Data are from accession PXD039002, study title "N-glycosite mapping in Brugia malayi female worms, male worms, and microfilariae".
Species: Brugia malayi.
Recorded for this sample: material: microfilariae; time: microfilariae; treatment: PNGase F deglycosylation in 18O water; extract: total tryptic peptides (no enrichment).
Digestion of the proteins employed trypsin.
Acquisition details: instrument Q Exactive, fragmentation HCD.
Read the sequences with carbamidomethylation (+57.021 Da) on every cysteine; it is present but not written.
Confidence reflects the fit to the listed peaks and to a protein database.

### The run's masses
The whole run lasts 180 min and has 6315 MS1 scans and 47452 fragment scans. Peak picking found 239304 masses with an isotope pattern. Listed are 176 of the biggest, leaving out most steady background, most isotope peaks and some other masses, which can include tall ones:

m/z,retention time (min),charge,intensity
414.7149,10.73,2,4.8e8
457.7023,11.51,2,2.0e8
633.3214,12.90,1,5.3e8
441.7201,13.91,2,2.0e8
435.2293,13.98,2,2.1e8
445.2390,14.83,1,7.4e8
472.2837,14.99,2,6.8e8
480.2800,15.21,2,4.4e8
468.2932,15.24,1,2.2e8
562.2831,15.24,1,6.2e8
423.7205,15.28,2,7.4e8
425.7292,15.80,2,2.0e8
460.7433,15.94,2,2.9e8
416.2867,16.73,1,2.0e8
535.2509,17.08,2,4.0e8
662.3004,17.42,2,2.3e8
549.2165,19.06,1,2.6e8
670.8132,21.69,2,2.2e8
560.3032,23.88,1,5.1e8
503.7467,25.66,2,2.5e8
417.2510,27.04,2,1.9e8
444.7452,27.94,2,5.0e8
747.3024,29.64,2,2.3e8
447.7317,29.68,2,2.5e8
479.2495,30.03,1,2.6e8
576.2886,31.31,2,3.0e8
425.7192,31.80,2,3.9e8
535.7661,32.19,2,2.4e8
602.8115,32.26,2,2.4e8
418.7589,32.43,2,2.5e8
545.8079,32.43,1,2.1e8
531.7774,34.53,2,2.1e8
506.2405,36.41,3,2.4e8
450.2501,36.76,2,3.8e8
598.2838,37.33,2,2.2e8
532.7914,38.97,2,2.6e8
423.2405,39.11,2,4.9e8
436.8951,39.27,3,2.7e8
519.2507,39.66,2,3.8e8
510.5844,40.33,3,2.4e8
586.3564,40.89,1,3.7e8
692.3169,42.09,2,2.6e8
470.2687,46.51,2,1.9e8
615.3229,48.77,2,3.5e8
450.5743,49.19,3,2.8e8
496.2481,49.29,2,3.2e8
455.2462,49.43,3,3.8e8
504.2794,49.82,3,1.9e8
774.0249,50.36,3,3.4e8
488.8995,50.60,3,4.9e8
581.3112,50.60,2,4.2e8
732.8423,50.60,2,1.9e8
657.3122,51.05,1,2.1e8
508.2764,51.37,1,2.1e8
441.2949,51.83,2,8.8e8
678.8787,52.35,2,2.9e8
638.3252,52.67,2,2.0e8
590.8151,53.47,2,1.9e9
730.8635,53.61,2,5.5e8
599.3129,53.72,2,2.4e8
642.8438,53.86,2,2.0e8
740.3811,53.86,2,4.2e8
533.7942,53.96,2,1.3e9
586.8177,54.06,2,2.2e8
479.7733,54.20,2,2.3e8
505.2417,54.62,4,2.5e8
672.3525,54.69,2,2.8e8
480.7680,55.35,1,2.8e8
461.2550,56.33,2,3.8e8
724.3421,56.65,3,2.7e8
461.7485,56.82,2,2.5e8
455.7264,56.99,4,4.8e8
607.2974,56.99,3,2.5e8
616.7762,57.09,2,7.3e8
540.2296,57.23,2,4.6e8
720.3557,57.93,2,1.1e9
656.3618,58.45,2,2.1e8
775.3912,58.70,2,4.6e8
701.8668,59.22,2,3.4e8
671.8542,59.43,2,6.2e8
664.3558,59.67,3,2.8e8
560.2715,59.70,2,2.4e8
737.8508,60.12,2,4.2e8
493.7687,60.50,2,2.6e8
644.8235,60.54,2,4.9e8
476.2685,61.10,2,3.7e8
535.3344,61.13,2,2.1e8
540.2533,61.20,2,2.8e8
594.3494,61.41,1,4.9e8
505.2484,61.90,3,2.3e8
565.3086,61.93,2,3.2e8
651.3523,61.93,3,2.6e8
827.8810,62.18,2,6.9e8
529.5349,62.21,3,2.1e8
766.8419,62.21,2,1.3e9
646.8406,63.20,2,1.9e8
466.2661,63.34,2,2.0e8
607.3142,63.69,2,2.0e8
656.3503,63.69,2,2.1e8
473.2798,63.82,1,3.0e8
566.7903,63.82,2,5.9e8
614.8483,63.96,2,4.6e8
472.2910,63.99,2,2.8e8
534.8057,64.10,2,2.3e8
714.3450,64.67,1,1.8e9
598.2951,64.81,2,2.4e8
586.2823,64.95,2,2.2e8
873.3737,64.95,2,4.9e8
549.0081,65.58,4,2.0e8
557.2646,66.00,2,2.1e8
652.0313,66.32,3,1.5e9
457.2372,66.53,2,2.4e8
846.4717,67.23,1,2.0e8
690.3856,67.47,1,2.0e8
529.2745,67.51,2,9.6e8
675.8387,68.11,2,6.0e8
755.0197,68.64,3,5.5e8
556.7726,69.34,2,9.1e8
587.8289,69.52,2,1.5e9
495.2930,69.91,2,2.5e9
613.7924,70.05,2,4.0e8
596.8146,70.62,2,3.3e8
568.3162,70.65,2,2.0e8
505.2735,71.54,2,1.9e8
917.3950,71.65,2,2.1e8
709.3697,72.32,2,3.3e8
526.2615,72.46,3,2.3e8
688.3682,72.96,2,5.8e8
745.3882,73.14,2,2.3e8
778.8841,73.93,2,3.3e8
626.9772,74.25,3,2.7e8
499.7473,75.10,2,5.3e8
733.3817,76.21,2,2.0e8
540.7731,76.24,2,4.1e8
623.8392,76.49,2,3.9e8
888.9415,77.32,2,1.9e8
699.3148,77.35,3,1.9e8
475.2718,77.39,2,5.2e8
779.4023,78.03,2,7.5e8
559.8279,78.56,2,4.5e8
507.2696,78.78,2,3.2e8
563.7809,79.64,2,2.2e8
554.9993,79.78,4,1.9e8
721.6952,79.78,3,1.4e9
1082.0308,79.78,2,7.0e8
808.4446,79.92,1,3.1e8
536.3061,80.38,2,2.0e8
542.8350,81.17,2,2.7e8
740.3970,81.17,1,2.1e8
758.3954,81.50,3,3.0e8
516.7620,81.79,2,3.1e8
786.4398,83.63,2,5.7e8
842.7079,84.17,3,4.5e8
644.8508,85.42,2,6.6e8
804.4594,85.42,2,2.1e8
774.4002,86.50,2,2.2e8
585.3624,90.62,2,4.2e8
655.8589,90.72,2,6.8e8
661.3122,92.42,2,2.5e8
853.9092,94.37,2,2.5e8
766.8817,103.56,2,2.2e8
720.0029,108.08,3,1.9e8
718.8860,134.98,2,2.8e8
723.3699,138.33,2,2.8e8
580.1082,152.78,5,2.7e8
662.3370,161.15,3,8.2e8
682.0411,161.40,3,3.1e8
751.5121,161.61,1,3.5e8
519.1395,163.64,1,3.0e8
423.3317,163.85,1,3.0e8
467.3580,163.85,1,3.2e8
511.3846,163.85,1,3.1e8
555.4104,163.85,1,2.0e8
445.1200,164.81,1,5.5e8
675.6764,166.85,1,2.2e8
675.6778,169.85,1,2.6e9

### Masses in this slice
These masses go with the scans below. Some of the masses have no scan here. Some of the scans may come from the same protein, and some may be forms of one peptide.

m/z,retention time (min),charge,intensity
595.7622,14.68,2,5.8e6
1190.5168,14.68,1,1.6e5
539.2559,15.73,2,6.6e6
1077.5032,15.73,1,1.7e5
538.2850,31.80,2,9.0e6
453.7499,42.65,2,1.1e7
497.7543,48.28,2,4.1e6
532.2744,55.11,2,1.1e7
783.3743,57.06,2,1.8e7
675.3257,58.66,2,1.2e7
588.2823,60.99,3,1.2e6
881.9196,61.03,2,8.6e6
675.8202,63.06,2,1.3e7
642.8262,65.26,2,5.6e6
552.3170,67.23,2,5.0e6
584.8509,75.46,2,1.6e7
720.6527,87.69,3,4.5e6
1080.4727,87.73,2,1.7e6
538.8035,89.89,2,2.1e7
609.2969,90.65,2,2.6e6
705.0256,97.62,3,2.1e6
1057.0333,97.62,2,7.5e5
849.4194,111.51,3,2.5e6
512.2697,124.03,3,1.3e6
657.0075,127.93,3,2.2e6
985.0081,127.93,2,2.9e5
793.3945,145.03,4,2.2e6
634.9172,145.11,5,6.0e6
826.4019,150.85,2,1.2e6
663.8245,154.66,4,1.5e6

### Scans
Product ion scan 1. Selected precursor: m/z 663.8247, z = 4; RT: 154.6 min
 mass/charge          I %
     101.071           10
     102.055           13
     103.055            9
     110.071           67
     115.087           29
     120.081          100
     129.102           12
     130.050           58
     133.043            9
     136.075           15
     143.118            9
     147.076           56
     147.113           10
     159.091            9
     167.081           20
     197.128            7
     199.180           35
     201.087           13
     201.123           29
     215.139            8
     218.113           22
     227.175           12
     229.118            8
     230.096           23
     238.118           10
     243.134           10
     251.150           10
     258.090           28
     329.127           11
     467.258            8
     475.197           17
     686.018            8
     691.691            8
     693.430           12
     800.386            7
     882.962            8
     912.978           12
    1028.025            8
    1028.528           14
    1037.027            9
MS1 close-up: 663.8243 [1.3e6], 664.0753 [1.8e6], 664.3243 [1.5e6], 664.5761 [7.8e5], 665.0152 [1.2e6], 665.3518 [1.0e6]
Candidate: no reliable match

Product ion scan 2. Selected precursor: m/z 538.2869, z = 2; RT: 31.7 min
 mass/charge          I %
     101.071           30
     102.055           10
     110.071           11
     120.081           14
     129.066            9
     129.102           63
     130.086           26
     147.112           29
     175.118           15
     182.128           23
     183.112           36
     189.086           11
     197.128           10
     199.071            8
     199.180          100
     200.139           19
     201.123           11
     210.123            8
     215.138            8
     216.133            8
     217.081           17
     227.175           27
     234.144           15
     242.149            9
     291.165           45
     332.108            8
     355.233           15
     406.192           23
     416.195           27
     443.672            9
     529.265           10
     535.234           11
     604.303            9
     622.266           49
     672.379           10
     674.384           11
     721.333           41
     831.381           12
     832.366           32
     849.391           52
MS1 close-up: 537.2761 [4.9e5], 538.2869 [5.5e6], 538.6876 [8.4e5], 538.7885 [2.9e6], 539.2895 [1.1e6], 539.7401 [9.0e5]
Candidate: LIQVSEDGSK
Confidence: 99%
Could also be: none found
Fragment ions:
199.180  a2
129.102  y1-H2O
849.391  y8
622.266  y6
291.165  y3
721.333  y7
832.366  y8-NH3
101.071  imm. Q
147.112  y1
227.175  b2
416.195  y8-H2O^2+
130.086  y1-NH3
406.192  y4
217.081  SE internal
234.144  y2
355.233  b3
831.381  y8-H2O
189.086  SE-CO internal
535.234  y5
102.055  imm. E
242.149  IQ internal
199.071  SE-H2O internal
332.108  SED internal
216.133  y2-H2O

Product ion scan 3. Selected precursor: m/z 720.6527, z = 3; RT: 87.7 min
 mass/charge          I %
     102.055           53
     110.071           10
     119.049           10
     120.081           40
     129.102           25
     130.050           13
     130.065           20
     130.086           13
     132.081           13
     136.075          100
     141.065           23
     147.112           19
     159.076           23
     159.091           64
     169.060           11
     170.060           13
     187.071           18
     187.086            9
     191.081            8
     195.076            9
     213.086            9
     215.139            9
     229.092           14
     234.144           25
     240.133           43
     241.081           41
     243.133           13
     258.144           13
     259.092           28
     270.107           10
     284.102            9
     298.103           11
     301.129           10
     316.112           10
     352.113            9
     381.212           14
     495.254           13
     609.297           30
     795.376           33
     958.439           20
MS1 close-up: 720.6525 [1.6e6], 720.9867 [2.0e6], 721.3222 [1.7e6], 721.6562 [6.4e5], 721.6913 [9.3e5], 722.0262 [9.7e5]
Candidate: GTVLEGEEEEEYWNNFSK
Confidence: 99%
Could also be: none found
Fragment ions:
136.075  imm. Y
159.091  imm. W
102.055  imm. E
240.133  b3-H2O
241.081  EE-H2O internal
120.081  imm. F
795.376  y6
609.297  y5
259.092  EE internal
129.102  y1-H2O
234.144  y2
159.076  b2
141.065  b2-H2O
958.439  y7
147.112  y1
187.071  EG internal
229.092  NN internal
381.212  y3
258.144  b3
243.133  LE internal
130.086  y1-NH3
495.254  y4
298.103  EGE-H2O internal
169.060  EG-H2O internal
301.129  WN internal
316.112  EGE internal
215.139  LE-CO internal

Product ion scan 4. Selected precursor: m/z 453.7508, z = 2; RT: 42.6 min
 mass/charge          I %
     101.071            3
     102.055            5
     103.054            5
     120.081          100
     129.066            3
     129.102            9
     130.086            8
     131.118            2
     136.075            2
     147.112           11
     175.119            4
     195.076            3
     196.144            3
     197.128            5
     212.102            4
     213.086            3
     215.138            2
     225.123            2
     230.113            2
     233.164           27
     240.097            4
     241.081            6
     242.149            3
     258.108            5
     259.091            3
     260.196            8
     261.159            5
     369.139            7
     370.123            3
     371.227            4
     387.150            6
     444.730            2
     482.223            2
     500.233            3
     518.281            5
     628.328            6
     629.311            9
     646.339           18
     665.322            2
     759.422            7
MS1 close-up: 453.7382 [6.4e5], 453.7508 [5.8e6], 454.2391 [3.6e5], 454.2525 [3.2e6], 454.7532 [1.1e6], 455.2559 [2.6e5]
Candidate: FLQEEIK
Confidence: 99%
Could also be: none found
Fragment ions:
120.081  imm. F
233.164  a2
646.339  y5
147.112  y1
629.311  y5-NH3
129.102  y1-H2O
260.196  y2
130.086  y1-NH3
759.422  y6
369.139  QEE-H2O internal
387.150  QEE internal
241.081  EE-H2O internal
628.328  y5-H2O
518.281  y4
102.055  imm. E
261.159  b2
258.108  QE internal
240.097  QE-H2O internal
371.227  y3-H2O
101.071  imm. Q
259.091  EE internal
242.149  LQ internal
500.233  LQEE internal
230.113  QE-CO internal

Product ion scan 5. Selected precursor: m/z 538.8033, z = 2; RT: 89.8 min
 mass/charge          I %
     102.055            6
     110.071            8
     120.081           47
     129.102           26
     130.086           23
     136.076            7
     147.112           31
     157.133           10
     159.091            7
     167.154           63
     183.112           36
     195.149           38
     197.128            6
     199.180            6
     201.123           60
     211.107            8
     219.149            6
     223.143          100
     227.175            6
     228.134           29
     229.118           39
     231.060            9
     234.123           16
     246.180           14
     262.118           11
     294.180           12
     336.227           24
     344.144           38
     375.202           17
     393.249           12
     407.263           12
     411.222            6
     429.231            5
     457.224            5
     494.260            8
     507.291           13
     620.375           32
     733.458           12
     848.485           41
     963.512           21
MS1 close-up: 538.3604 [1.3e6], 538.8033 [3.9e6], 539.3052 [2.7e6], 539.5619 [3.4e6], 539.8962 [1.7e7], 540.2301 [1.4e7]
Candidate: LDDILNFVK
Confidence: 99%
Could also be: none found
Fragment ions:
201.123  a2
120.081  imm. F
848.485  y7
229.118  b2
344.144  b3
620.375  y5
147.112  y1
228.134  LN internal
129.102  y1-H2O
130.086  y1-NH3
963.512  y8
375.202  LNF internal
234.123  NF-CO internal
246.180  y2
507.291  y4
393.249  y3
733.458  y6
262.118  NF internal
231.060  DD internal
211.107  b2-H2O
199.180  IL-CO internal
227.175  IL internal
457.224  b4
429.231  a4

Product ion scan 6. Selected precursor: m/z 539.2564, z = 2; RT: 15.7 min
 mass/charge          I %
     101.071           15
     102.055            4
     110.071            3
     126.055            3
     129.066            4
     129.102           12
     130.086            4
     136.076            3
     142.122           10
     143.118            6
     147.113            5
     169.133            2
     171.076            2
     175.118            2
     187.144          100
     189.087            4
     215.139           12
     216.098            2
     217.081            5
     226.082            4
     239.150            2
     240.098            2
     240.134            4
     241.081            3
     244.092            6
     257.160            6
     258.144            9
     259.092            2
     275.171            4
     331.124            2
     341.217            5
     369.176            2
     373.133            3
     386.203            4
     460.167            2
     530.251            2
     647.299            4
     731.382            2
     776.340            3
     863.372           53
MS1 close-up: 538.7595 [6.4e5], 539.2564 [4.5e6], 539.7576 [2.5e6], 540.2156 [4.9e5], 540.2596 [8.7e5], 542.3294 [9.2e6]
Candidate: TISENEEQK
Confidence: 99%
Could also be: none found
Fragment ions:
187.144  a2
863.372  y7
101.071  imm. Q
129.102  y1-H2O
215.139  b2
258.144  y2-NH3
244.092  EN internal
257.160  y2-H2O
217.081  SE internal
147.113  y1
386.203  y3-H2O
130.086  y1-NH3
189.087  SE-CO internal
647.299  y5
102.055  imm. E
226.082  EN-H2O internal
275.171  y2
776.340  y6
241.081  EE-H2O internal
373.133  ENE internal
331.124  SEN internal
530.251  prec-H2O^2+
216.098  EN-CO internal
460.167  SENE internal
259.092  EE internal

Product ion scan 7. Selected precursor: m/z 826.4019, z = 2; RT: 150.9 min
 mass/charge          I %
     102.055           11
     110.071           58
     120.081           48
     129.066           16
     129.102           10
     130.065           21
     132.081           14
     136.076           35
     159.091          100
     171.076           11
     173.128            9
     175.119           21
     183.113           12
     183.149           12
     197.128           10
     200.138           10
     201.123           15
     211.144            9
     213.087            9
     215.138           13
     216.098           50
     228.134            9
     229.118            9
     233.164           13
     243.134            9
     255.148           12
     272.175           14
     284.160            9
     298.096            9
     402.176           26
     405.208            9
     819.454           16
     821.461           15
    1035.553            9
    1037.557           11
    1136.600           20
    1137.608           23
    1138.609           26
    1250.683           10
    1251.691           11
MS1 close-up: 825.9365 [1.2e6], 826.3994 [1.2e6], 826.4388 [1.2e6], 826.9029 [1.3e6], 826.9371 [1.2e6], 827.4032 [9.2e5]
Candidate: no peptide assigned

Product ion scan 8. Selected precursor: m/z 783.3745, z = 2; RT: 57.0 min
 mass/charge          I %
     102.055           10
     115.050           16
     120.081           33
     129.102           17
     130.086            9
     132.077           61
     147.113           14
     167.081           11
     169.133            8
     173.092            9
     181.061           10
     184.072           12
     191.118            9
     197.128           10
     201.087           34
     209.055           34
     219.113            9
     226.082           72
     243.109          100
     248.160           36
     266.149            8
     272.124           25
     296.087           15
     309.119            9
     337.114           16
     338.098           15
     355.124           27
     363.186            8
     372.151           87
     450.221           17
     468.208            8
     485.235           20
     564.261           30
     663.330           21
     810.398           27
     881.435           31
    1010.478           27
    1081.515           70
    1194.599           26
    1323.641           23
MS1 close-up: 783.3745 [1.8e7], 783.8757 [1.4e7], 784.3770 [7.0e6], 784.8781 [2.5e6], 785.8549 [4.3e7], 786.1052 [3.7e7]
Candidate: NQEIAEAFVNSDTK
Confidence: 99%
Could also be: none found
Fragment ions:
243.109  b2
372.151  b3
226.082  b2-NH3
1081.515  y10
248.160  y2
201.087  AE internal
120.081  imm. F
881.435  y8
564.261  y5
810.398  y7
1010.478  y9
355.124  b3-NH3
1194.599  y11
272.124  AEA internal
1323.641  y12
663.330  y6
485.235  b4
129.102  y1-H2O
450.221  y4
147.113  y1
102.055  imm. E
130.086  y1-NH3
219.113  AF internal
173.092  AE-CO internal
191.118  AF-CO internal
363.186  y3
468.208  b4-NH3

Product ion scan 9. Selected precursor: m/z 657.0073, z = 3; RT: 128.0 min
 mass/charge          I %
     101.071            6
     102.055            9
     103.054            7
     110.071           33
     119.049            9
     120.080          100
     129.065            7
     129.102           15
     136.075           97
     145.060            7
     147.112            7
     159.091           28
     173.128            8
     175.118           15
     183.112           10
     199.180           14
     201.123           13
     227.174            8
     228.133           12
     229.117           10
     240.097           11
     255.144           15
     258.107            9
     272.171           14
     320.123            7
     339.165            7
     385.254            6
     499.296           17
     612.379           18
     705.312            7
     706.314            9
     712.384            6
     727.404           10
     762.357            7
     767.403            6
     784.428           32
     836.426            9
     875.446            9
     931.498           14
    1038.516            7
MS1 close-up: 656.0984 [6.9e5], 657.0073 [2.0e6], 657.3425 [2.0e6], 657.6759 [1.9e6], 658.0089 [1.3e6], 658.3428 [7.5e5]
Candidate: IIEQVEYYFGDINLPR
Confidence: 99%
Could also be: none found
Fragment ions:
120.080  imm. F
136.075  imm. Y
784.428  y7
612.379  y5
499.296  y4
175.118  y1
255.144  y2-NH3
272.171  y2
199.180  a2
931.498  y8
201.123  VE-CO internal
228.133  QV internal
240.097  EQ-H2O internal
727.404  y6
229.117  VE internal
258.107  EQ internal
875.446  b7
102.055  imm. E
227.174  b2
320.123  FGD internal
1038.516  b8
385.254  y3
101.071  imm. Q
712.384  b6
767.403  y7-NH3

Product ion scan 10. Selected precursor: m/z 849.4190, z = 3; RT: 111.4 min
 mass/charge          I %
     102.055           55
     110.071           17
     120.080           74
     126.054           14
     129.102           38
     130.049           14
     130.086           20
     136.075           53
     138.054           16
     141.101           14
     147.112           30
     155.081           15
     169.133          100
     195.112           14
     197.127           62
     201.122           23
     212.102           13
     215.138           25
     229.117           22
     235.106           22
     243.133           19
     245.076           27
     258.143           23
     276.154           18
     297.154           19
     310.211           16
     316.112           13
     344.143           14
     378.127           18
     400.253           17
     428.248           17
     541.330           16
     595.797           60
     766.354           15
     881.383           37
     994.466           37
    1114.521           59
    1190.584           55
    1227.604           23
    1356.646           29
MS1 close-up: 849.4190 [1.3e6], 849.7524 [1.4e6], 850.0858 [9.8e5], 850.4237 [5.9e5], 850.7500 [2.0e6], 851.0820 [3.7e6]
Candidate: KGEIIEAEDEIEPVIDDFDIEK
Confidence: 90%
Could also be: none found
Fragment ions:
169.133  PV-CO internal
120.080  imm. F
197.127  PV internal
595.797  y10^2+
1114.521  b10
1190.584  y10
102.055  imm. E
129.102  y1-H2O
881.383  y7
994.466  y8
147.112  y1
1356.646  b12
245.076  ED internal
215.138  EI-CO internal
201.122  ID-CO internal
258.143  y2-H2O
1227.604  b11
229.117  ID internal
130.086  y1-NH3
297.154  b3-H2O
243.133  EI internal
378.127  DDF internal
276.154  y2
400.253  a4
428.248  b4
541.330  b5
310.211  PVI internal
766.354  y6
344.143  IDD internal
316.112  AED internal

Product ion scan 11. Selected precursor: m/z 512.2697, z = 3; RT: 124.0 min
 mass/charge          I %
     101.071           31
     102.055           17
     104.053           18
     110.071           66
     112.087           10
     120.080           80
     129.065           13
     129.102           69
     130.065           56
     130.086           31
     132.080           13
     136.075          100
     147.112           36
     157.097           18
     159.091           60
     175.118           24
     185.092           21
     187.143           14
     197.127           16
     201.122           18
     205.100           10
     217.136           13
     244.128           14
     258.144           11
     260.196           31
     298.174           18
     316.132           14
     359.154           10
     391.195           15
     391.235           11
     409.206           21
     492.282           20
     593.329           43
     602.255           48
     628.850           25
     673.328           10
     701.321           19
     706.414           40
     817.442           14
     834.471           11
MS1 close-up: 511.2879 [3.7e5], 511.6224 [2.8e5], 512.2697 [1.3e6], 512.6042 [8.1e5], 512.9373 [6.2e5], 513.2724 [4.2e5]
Candidate: KDDGWVQLTTMLK
Confidence: 99%
Could also be: none found
Fragment ions:
129.102  y1-H2O
159.091  imm. W
602.255  b5
593.329  y5
706.414  y6
147.112  y1
130.086  y1-NH3
101.071  imm. Q
260.196  y2
492.282  y4
701.321  b6
104.053  imm. M
817.442  y7-NH3
244.128  b2
391.235  y3
834.471  y7
673.328  a6
359.154  b3

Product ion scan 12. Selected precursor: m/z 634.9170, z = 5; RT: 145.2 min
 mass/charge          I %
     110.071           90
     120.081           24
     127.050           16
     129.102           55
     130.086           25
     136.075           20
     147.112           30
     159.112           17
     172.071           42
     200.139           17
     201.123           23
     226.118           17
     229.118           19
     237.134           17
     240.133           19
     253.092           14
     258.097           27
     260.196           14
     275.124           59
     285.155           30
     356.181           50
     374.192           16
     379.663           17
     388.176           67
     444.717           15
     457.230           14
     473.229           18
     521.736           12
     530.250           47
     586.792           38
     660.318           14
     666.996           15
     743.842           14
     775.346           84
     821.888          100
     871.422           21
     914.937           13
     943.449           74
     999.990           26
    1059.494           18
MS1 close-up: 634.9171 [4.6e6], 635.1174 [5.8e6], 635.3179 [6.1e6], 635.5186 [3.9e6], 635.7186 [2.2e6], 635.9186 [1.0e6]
Candidate: HHVTANDIGNILGSVGVDCEHDKVEDVIK
Confidence: 99%
Could also be: none found
Fragment ions:
821.888  y14^2+
110.071  imm. H
775.346  b7
943.449  y17^2+
388.176  b7^2+
275.124  b2
129.102  y1-H2O
356.181  b3-H2O
530.250  b10^2+
172.071  GN internal
586.792  b11^2+
147.112  y1
285.155  IGN internal
999.990  y18^2+
130.086  y1-NH3
201.123  VT internal
871.422  y15^2+
229.118  b4-H2O^2+
473.229  b9^2+
1059.494  b10
237.134  HV internal
379.663  b7-NH3^2+
374.192  b3
666.996  y18^3+
444.717  b8^2+
457.230  b4-H2O
743.842  y12^2+
260.196  y2
660.318  b6
253.092  HD internal
914.937  y16^2+
521.736  b10-NH3^2+

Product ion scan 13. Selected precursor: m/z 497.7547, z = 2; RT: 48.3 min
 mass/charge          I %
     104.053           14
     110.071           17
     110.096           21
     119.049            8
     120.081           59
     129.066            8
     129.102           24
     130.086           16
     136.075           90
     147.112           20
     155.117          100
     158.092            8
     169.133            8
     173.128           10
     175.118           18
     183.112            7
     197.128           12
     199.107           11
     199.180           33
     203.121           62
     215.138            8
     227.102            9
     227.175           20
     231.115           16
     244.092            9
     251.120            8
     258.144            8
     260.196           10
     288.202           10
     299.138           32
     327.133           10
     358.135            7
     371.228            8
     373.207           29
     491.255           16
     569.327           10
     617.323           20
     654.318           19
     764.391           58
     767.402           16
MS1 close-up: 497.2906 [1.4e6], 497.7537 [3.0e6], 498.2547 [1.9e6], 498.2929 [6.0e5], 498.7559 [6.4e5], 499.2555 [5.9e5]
Candidate: VMFGGNELK
Confidence: 98%
Could also be: none found
Fragment ions:
203.121  a2
120.081  imm. F
764.391  y7
129.102  y1-H2O
147.112  y1
617.323  y6
231.115  b2
130.086  y1-NH3
104.053  imm. M
260.196  y2
371.228  y3-H2O
358.135  GGNE internal

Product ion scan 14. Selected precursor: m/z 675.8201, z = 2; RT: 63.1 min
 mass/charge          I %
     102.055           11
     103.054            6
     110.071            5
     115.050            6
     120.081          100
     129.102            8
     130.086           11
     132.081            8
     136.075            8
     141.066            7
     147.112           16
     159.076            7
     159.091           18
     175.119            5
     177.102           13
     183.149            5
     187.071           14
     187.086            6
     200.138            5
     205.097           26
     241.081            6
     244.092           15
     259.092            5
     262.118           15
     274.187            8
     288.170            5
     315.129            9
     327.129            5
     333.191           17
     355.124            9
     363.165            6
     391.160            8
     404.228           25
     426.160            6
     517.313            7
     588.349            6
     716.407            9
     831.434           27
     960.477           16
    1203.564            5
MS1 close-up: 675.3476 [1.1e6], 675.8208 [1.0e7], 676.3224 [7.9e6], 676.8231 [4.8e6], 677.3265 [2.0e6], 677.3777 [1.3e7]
Candidate: FGGEEN(deam)GAAIAWK
Confidence: 99%
Could also be: none found
Fragment ions:
120.081  imm. F
831.434  y8
205.097  b2
404.228  y3
159.091  imm. W
333.191  y2
960.477  y9
147.112  y1
244.092  GGE internal
262.118  b3
187.071  GE internal
177.102  a2
130.086  y1-NH3
102.055  imm. E
716.407  y7
315.129  N(deam)GAA internal
129.102  y1-H2O
391.160  b4
159.076  GE-CO internal
517.313  y4
115.050  GG internal
187.086  b2-H2O
241.081  EE-H2O internal
363.165  a4
588.349  y5
259.092  EE internal
1203.564  y12

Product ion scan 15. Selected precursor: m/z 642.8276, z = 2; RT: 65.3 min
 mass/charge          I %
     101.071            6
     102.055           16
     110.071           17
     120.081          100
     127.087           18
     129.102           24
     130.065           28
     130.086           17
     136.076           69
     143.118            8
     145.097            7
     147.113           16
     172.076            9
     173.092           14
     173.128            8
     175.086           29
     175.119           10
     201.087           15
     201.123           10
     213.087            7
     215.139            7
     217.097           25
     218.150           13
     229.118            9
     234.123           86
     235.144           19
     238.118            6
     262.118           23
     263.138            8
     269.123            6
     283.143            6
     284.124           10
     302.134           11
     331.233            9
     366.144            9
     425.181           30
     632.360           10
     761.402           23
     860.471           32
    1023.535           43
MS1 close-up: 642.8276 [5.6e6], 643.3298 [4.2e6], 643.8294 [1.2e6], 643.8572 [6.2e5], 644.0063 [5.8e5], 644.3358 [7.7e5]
Candidate: NFYVETAELAK
Confidence: 99%
Could also be: none found
Fragment ions:
120.081  imm. F
234.123  a2
136.076  imm. Y
1023.535  y9
860.471  y8
425.181  b3
129.102  y1-H2O
761.402  y7
262.118  b2
235.144  YV-CO internal
130.086  y1-NH3
147.113  y1
102.055  imm. E
201.087  AE internal
173.092  TA internal
218.150  y2
302.134  ETA internal
201.123  y2-NH3
632.360  y6
284.124  ETA-H2O internal
229.118  VE internal
331.233  y3
263.138  YV internal
145.097  TA-CO internal

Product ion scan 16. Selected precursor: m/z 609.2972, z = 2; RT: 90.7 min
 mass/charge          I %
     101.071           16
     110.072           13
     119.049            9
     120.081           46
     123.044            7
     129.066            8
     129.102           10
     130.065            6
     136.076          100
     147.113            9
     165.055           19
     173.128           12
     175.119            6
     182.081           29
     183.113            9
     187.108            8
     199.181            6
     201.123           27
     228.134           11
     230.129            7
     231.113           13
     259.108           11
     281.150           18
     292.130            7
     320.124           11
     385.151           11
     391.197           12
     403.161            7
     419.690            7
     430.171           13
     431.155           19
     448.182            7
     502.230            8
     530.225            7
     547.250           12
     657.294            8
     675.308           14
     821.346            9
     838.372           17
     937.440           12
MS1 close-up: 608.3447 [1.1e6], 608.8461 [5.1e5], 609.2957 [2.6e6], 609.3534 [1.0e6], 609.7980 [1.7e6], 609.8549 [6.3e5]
Candidate: QFGDVQYVVY
Confidence: 99%
Could also be: none found
Fragment ions:
136.076  imm. Y
120.081  imm. F
182.081  y1
431.155  b4-NH3
281.150  y2
838.372  b7
101.071  a1
675.308  b6
430.171  b4-H2O
937.440  b8
391.197  VQY internal
547.250  b5
259.108  b2-NH3
320.124  FGD internal
228.134  VQ internal
821.346  b7-NH3
657.294  b6-H2O
292.130  QY internal
448.182  b4
530.225  b5-NH3

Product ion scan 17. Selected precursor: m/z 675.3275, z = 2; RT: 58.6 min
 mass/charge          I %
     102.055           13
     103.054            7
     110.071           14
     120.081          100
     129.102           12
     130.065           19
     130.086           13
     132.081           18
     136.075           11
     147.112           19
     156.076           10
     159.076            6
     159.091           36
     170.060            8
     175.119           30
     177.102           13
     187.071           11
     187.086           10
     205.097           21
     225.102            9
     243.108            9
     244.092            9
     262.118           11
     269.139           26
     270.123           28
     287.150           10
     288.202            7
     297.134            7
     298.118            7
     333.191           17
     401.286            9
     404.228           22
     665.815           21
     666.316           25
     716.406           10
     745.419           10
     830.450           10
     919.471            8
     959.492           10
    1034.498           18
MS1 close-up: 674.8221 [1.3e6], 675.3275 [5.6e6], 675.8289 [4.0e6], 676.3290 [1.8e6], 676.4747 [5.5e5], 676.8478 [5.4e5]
Against scan 14, this peptide measures about 0.99 Da lighter. Recurring here: that scan's b2, b3, y1, y2, y3 and y7. Shifted by that mass: scan 14's y8 to 830.450, y9 to 959.492.
Candidate: FGGEENGAAIAWK
Confidence: 99%
Could also be: none found
Fragment ions:
120.081  imm. F
159.091  imm. W
666.316  prec-H2O^2+
404.228  y3
205.097  b2
147.112  y1
333.191  y2
177.102  a2
102.055  imm. E
130.086  y1-NH3
129.102  y1-H2O
262.118  b3
187.071  GE internal
187.086  b2-H2O
716.406  y7
830.450  y8
959.492  y9
244.092  EN internal
243.108  NGA internal
159.076  GE-CO internal

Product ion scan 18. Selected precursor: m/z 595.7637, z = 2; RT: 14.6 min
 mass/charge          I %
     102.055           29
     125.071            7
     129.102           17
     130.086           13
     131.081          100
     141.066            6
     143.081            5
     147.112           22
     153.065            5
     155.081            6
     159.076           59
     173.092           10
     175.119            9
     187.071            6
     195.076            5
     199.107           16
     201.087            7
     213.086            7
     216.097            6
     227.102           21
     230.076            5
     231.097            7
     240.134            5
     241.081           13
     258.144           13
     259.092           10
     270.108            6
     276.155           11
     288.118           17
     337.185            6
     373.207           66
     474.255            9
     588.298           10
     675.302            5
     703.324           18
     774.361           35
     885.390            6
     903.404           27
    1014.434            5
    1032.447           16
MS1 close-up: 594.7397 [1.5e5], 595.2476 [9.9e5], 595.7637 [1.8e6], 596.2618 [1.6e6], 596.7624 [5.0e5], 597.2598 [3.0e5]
Candidate: SAEEADNTPEK
Confidence: 99%
Could also be: none found
Fragment ions:
131.081  a2
373.207  y3
159.076  b2
774.361  y7
102.055  imm. E
903.404  y8
147.112  y1
227.102  PE internal
703.324  y6
129.102  y1-H2O
288.118  b3
1032.447  y9
199.107  TP internal
241.081  EE-H2O internal
130.086  y1-NH3
258.144  y2-H2O
276.155  y2
588.298  y5
173.092  AE-CO internal
259.092  EE internal
474.255  y4
201.087  AE internal
231.097  EE-CO internal
141.066  b2-H2O
270.108  b3-H2O
885.390  y8-H2O
187.071  AD internal
216.097  NT internal
230.076  DN internal
1014.434  y9-H2O

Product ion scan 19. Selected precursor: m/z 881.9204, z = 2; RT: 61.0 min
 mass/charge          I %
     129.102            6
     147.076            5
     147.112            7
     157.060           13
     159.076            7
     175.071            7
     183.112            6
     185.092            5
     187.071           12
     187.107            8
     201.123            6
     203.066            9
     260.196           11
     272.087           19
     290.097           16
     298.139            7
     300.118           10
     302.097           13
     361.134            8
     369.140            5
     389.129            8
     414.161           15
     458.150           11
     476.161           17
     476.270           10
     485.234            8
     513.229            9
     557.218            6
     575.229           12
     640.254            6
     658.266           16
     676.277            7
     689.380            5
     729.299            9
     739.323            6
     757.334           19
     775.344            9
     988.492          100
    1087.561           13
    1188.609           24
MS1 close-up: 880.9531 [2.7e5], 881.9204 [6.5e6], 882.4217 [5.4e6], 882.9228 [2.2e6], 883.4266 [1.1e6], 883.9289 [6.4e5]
Candidate: SSDADVTVPSDNVTDLK
Confidence: 99%
Could also be: none found
Fragment ions:
988.492  y9
1188.609  y11
272.087  b3-H2O
757.334  b8-H2O
476.161  b5
290.097  b3
658.266  b7-H2O
414.161  PSDN internal
1087.561  y10
157.060  b2-H2O
302.097  DAD internal
575.229  b6
187.071  DA internal
458.150  b5-H2O
260.196  y2
476.270  y4
300.118  PSD internal
513.229  PSDNV internal
775.344  b8
203.066  SD internal
361.134  b4
389.129  SDAD internal
159.076  DA-CO internal
147.112  y1
676.277  b7
175.071  b2
557.218  b6-H2O
183.112  VT-H2O internal
201.123  VT internal
129.102  y1-H2O
147.076  a2
185.092  PS internal
689.380  y6

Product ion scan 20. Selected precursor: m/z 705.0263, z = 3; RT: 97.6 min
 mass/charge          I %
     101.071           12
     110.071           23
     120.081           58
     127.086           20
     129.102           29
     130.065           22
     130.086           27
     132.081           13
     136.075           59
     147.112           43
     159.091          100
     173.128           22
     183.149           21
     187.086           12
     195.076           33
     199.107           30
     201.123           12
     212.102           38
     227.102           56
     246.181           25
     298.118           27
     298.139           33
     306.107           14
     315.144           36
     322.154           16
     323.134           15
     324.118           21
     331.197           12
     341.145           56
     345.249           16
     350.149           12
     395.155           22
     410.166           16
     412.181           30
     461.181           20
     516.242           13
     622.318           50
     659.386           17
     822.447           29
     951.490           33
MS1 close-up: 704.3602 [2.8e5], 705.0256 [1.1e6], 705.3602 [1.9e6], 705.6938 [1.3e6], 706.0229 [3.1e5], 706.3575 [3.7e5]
Candidate: NPEAPLPENSLEYWQVVK
Confidence: 99%
Could also be: none found
Fragment ions:
159.091  imm. W
136.075  imm. Y
341.145  b3
227.102  PE internal
622.318  b6
147.112  y1
212.102  b2
315.144  WQ internal
195.076  b2-NH3
298.139  PEA internal
951.490  y7
199.107  PE-CO internal
412.181  b4
129.102  y1-H2O
822.447  y6
130.086  y1-NH3
246.181  y2
173.128  y3^2+
395.155  b4-NH3
324.118  b3-NH3
659.386  y5
322.154  YW-CO internal
345.249  y3
323.134  b3-H2O
350.149  YW internal
201.123  SL internal
101.071  imm. Q

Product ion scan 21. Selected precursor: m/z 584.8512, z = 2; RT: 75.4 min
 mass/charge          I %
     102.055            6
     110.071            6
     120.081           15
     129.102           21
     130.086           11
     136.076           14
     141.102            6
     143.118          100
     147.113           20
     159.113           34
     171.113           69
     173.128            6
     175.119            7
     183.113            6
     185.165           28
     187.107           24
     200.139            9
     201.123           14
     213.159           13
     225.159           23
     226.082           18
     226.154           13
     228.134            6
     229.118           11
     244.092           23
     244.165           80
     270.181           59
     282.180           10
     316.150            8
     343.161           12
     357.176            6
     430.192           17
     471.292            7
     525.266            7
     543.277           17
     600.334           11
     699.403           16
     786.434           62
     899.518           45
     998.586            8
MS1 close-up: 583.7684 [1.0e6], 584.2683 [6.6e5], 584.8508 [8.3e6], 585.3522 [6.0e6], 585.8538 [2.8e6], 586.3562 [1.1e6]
Candidate: GLVLSVENIPK
Confidence: 99%
Could also be: none found
Fragment ions:
143.118  a2
244.165  y2
171.113  b2
786.434  y7
270.181  b3
899.518  y8
159.113  SV-CO internal
185.165  LV-CO internal
187.107  SV internal
244.092  EN internal
129.102  y1-H2O
147.113  y1
226.082  EN-H2O internal
430.192  SVEN internal
699.403  y6
201.123  LS internal
226.154  y2-H2O
213.159  LV internal
343.161  VEN internal
600.334  y5
229.118  VE internal
130.086  y1-NH3
200.139  NI-CO internal
316.150  SVE internal
998.586  y9
471.292  y4
183.113  LS-H2O internal
357.176  ENI internal
173.128  LS-CO internal
228.134  NI internal
102.055  imm. E

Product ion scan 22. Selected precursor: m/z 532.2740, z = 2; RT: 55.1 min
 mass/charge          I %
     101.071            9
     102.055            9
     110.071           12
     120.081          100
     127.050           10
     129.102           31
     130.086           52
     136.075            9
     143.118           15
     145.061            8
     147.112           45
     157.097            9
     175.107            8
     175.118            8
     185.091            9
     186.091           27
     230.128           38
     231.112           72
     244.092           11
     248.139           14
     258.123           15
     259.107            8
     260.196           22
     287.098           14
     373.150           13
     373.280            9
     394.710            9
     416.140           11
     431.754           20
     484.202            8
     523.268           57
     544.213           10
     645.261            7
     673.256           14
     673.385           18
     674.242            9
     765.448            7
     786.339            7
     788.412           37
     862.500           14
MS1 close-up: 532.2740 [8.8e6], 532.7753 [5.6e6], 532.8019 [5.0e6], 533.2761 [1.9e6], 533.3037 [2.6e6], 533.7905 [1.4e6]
Candidate: QFN(deam)GNELLK
Confidence: 99%
Could also be: none found
Fragment ions:
120.081  imm. F
523.268  prec-H2O^2+
130.086  y1-NH3
147.112  y1
788.412  y7
129.102  y1-H2O
260.196  y2
673.385  y6
258.123  b2-H2O
287.098  N(deam)GN internal
248.139  a2
673.256  b6-H2O
373.150  b3-H2O
244.092  NE internal
416.140  N(deam)GNE internal
544.213  b5-H2O
101.071  a1
394.710  y7^2+
674.242  b6-NH3
102.055  imm. E
373.280  y3
259.107  b2-NH3
786.339  b7-H2O

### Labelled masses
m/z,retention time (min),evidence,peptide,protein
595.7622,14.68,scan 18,SAEEADNTPEK,bma-ssb-1
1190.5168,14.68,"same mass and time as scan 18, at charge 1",SAEEADNTPEK,bma-ssb-1
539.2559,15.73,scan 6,TISENEEQK,bma-ssb-1
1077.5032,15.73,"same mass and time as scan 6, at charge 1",TISENEEQK,bma-ssb-1
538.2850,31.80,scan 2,LIQVSEDGSK,bma-ssb-1
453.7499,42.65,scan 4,FLQEEIK,bma-ssb-1
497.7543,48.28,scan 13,VMFGGNELK,bma-ssb-1
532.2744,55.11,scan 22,QFN(deam)GNELLK,bma-ssb-1
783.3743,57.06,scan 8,NQEIAEAFVNSDTK,bma-ssb-1
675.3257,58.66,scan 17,FGGEENGAAIAWK,bma-ssb-1
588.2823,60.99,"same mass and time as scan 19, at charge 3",SSDADVTVPSDNVTDLK,bma-ssb-1
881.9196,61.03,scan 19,SSDADVTVPSDNVTDLK,bma-ssb-1
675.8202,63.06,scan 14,FGGEEN(deam)GAAIAWK,bma-ssb-1
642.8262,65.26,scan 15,NFYVETAELAK,Probable ATP-dependent RNA helicase DDX46 (A0A4E9ETA0)
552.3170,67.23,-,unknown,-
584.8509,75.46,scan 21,GLVLSVENIPK,bma-ssb-1
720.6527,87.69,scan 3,GTVLEGEEEEEYWNNFSK,bma-ssb-1
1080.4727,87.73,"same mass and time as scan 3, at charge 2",GTVLEGEEEEEYWNNFSK,bma-ssb-1
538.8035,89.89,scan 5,LDDILNFVK,bma-ssb-1
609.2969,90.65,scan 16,QFGDVQYVVY,bma-ssb-1
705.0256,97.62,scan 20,NPEAPLPENSLEYWQVVK,bma-ssb-1
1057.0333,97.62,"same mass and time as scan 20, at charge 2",NPEAPLPENSLEYWQVVK,bma-ssb-1
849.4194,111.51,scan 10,KGEIIEAEDEIEPVIDDFDIEK,Probable ATP-dependent RNA helicase DDX46 (A0A4E9ETA0)
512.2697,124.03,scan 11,KDDGWVQLTTMLK,bma-ssb-1
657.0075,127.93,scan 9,IIEQVEYYFGDINLPR,bma-ssb-1
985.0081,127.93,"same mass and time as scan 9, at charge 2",IIEQVEYYFGDINLPR,bma-ssb-1
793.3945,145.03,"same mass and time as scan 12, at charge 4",HHVTANDIGNILGSVGVDCEHDKVEDVIK,bma-rla-2
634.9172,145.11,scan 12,HHVTANDIGNILGSVGVDCEHDKVEDVIK,bma-rla-2
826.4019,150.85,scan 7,unknown,-
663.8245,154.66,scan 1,unknown,-

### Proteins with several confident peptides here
- Scans 2, 3, 4, 5, 6, 8, 9, 11, 13, 14, 16, 17, 18, 19, 20, 21 and 22: 16 peptides of Bm2762, isoform a (bma-ssb-1, A0A0K0J7C2). These scans cover residues 34-50, 66-81, 84-103, 126-135, 139-156, 171-179, 209-231, 279-289, 303-312, 323-335, 346-372, 411-421 and 426-434 of its 445 residues.
- Scans 10 and 15: 2 peptides of Probable ATP-dependent RNA helicase DDX46 (Bm4324, A0A4E9ETA0). These scans cover residues 207-228 and 267-277 of its 964 residues.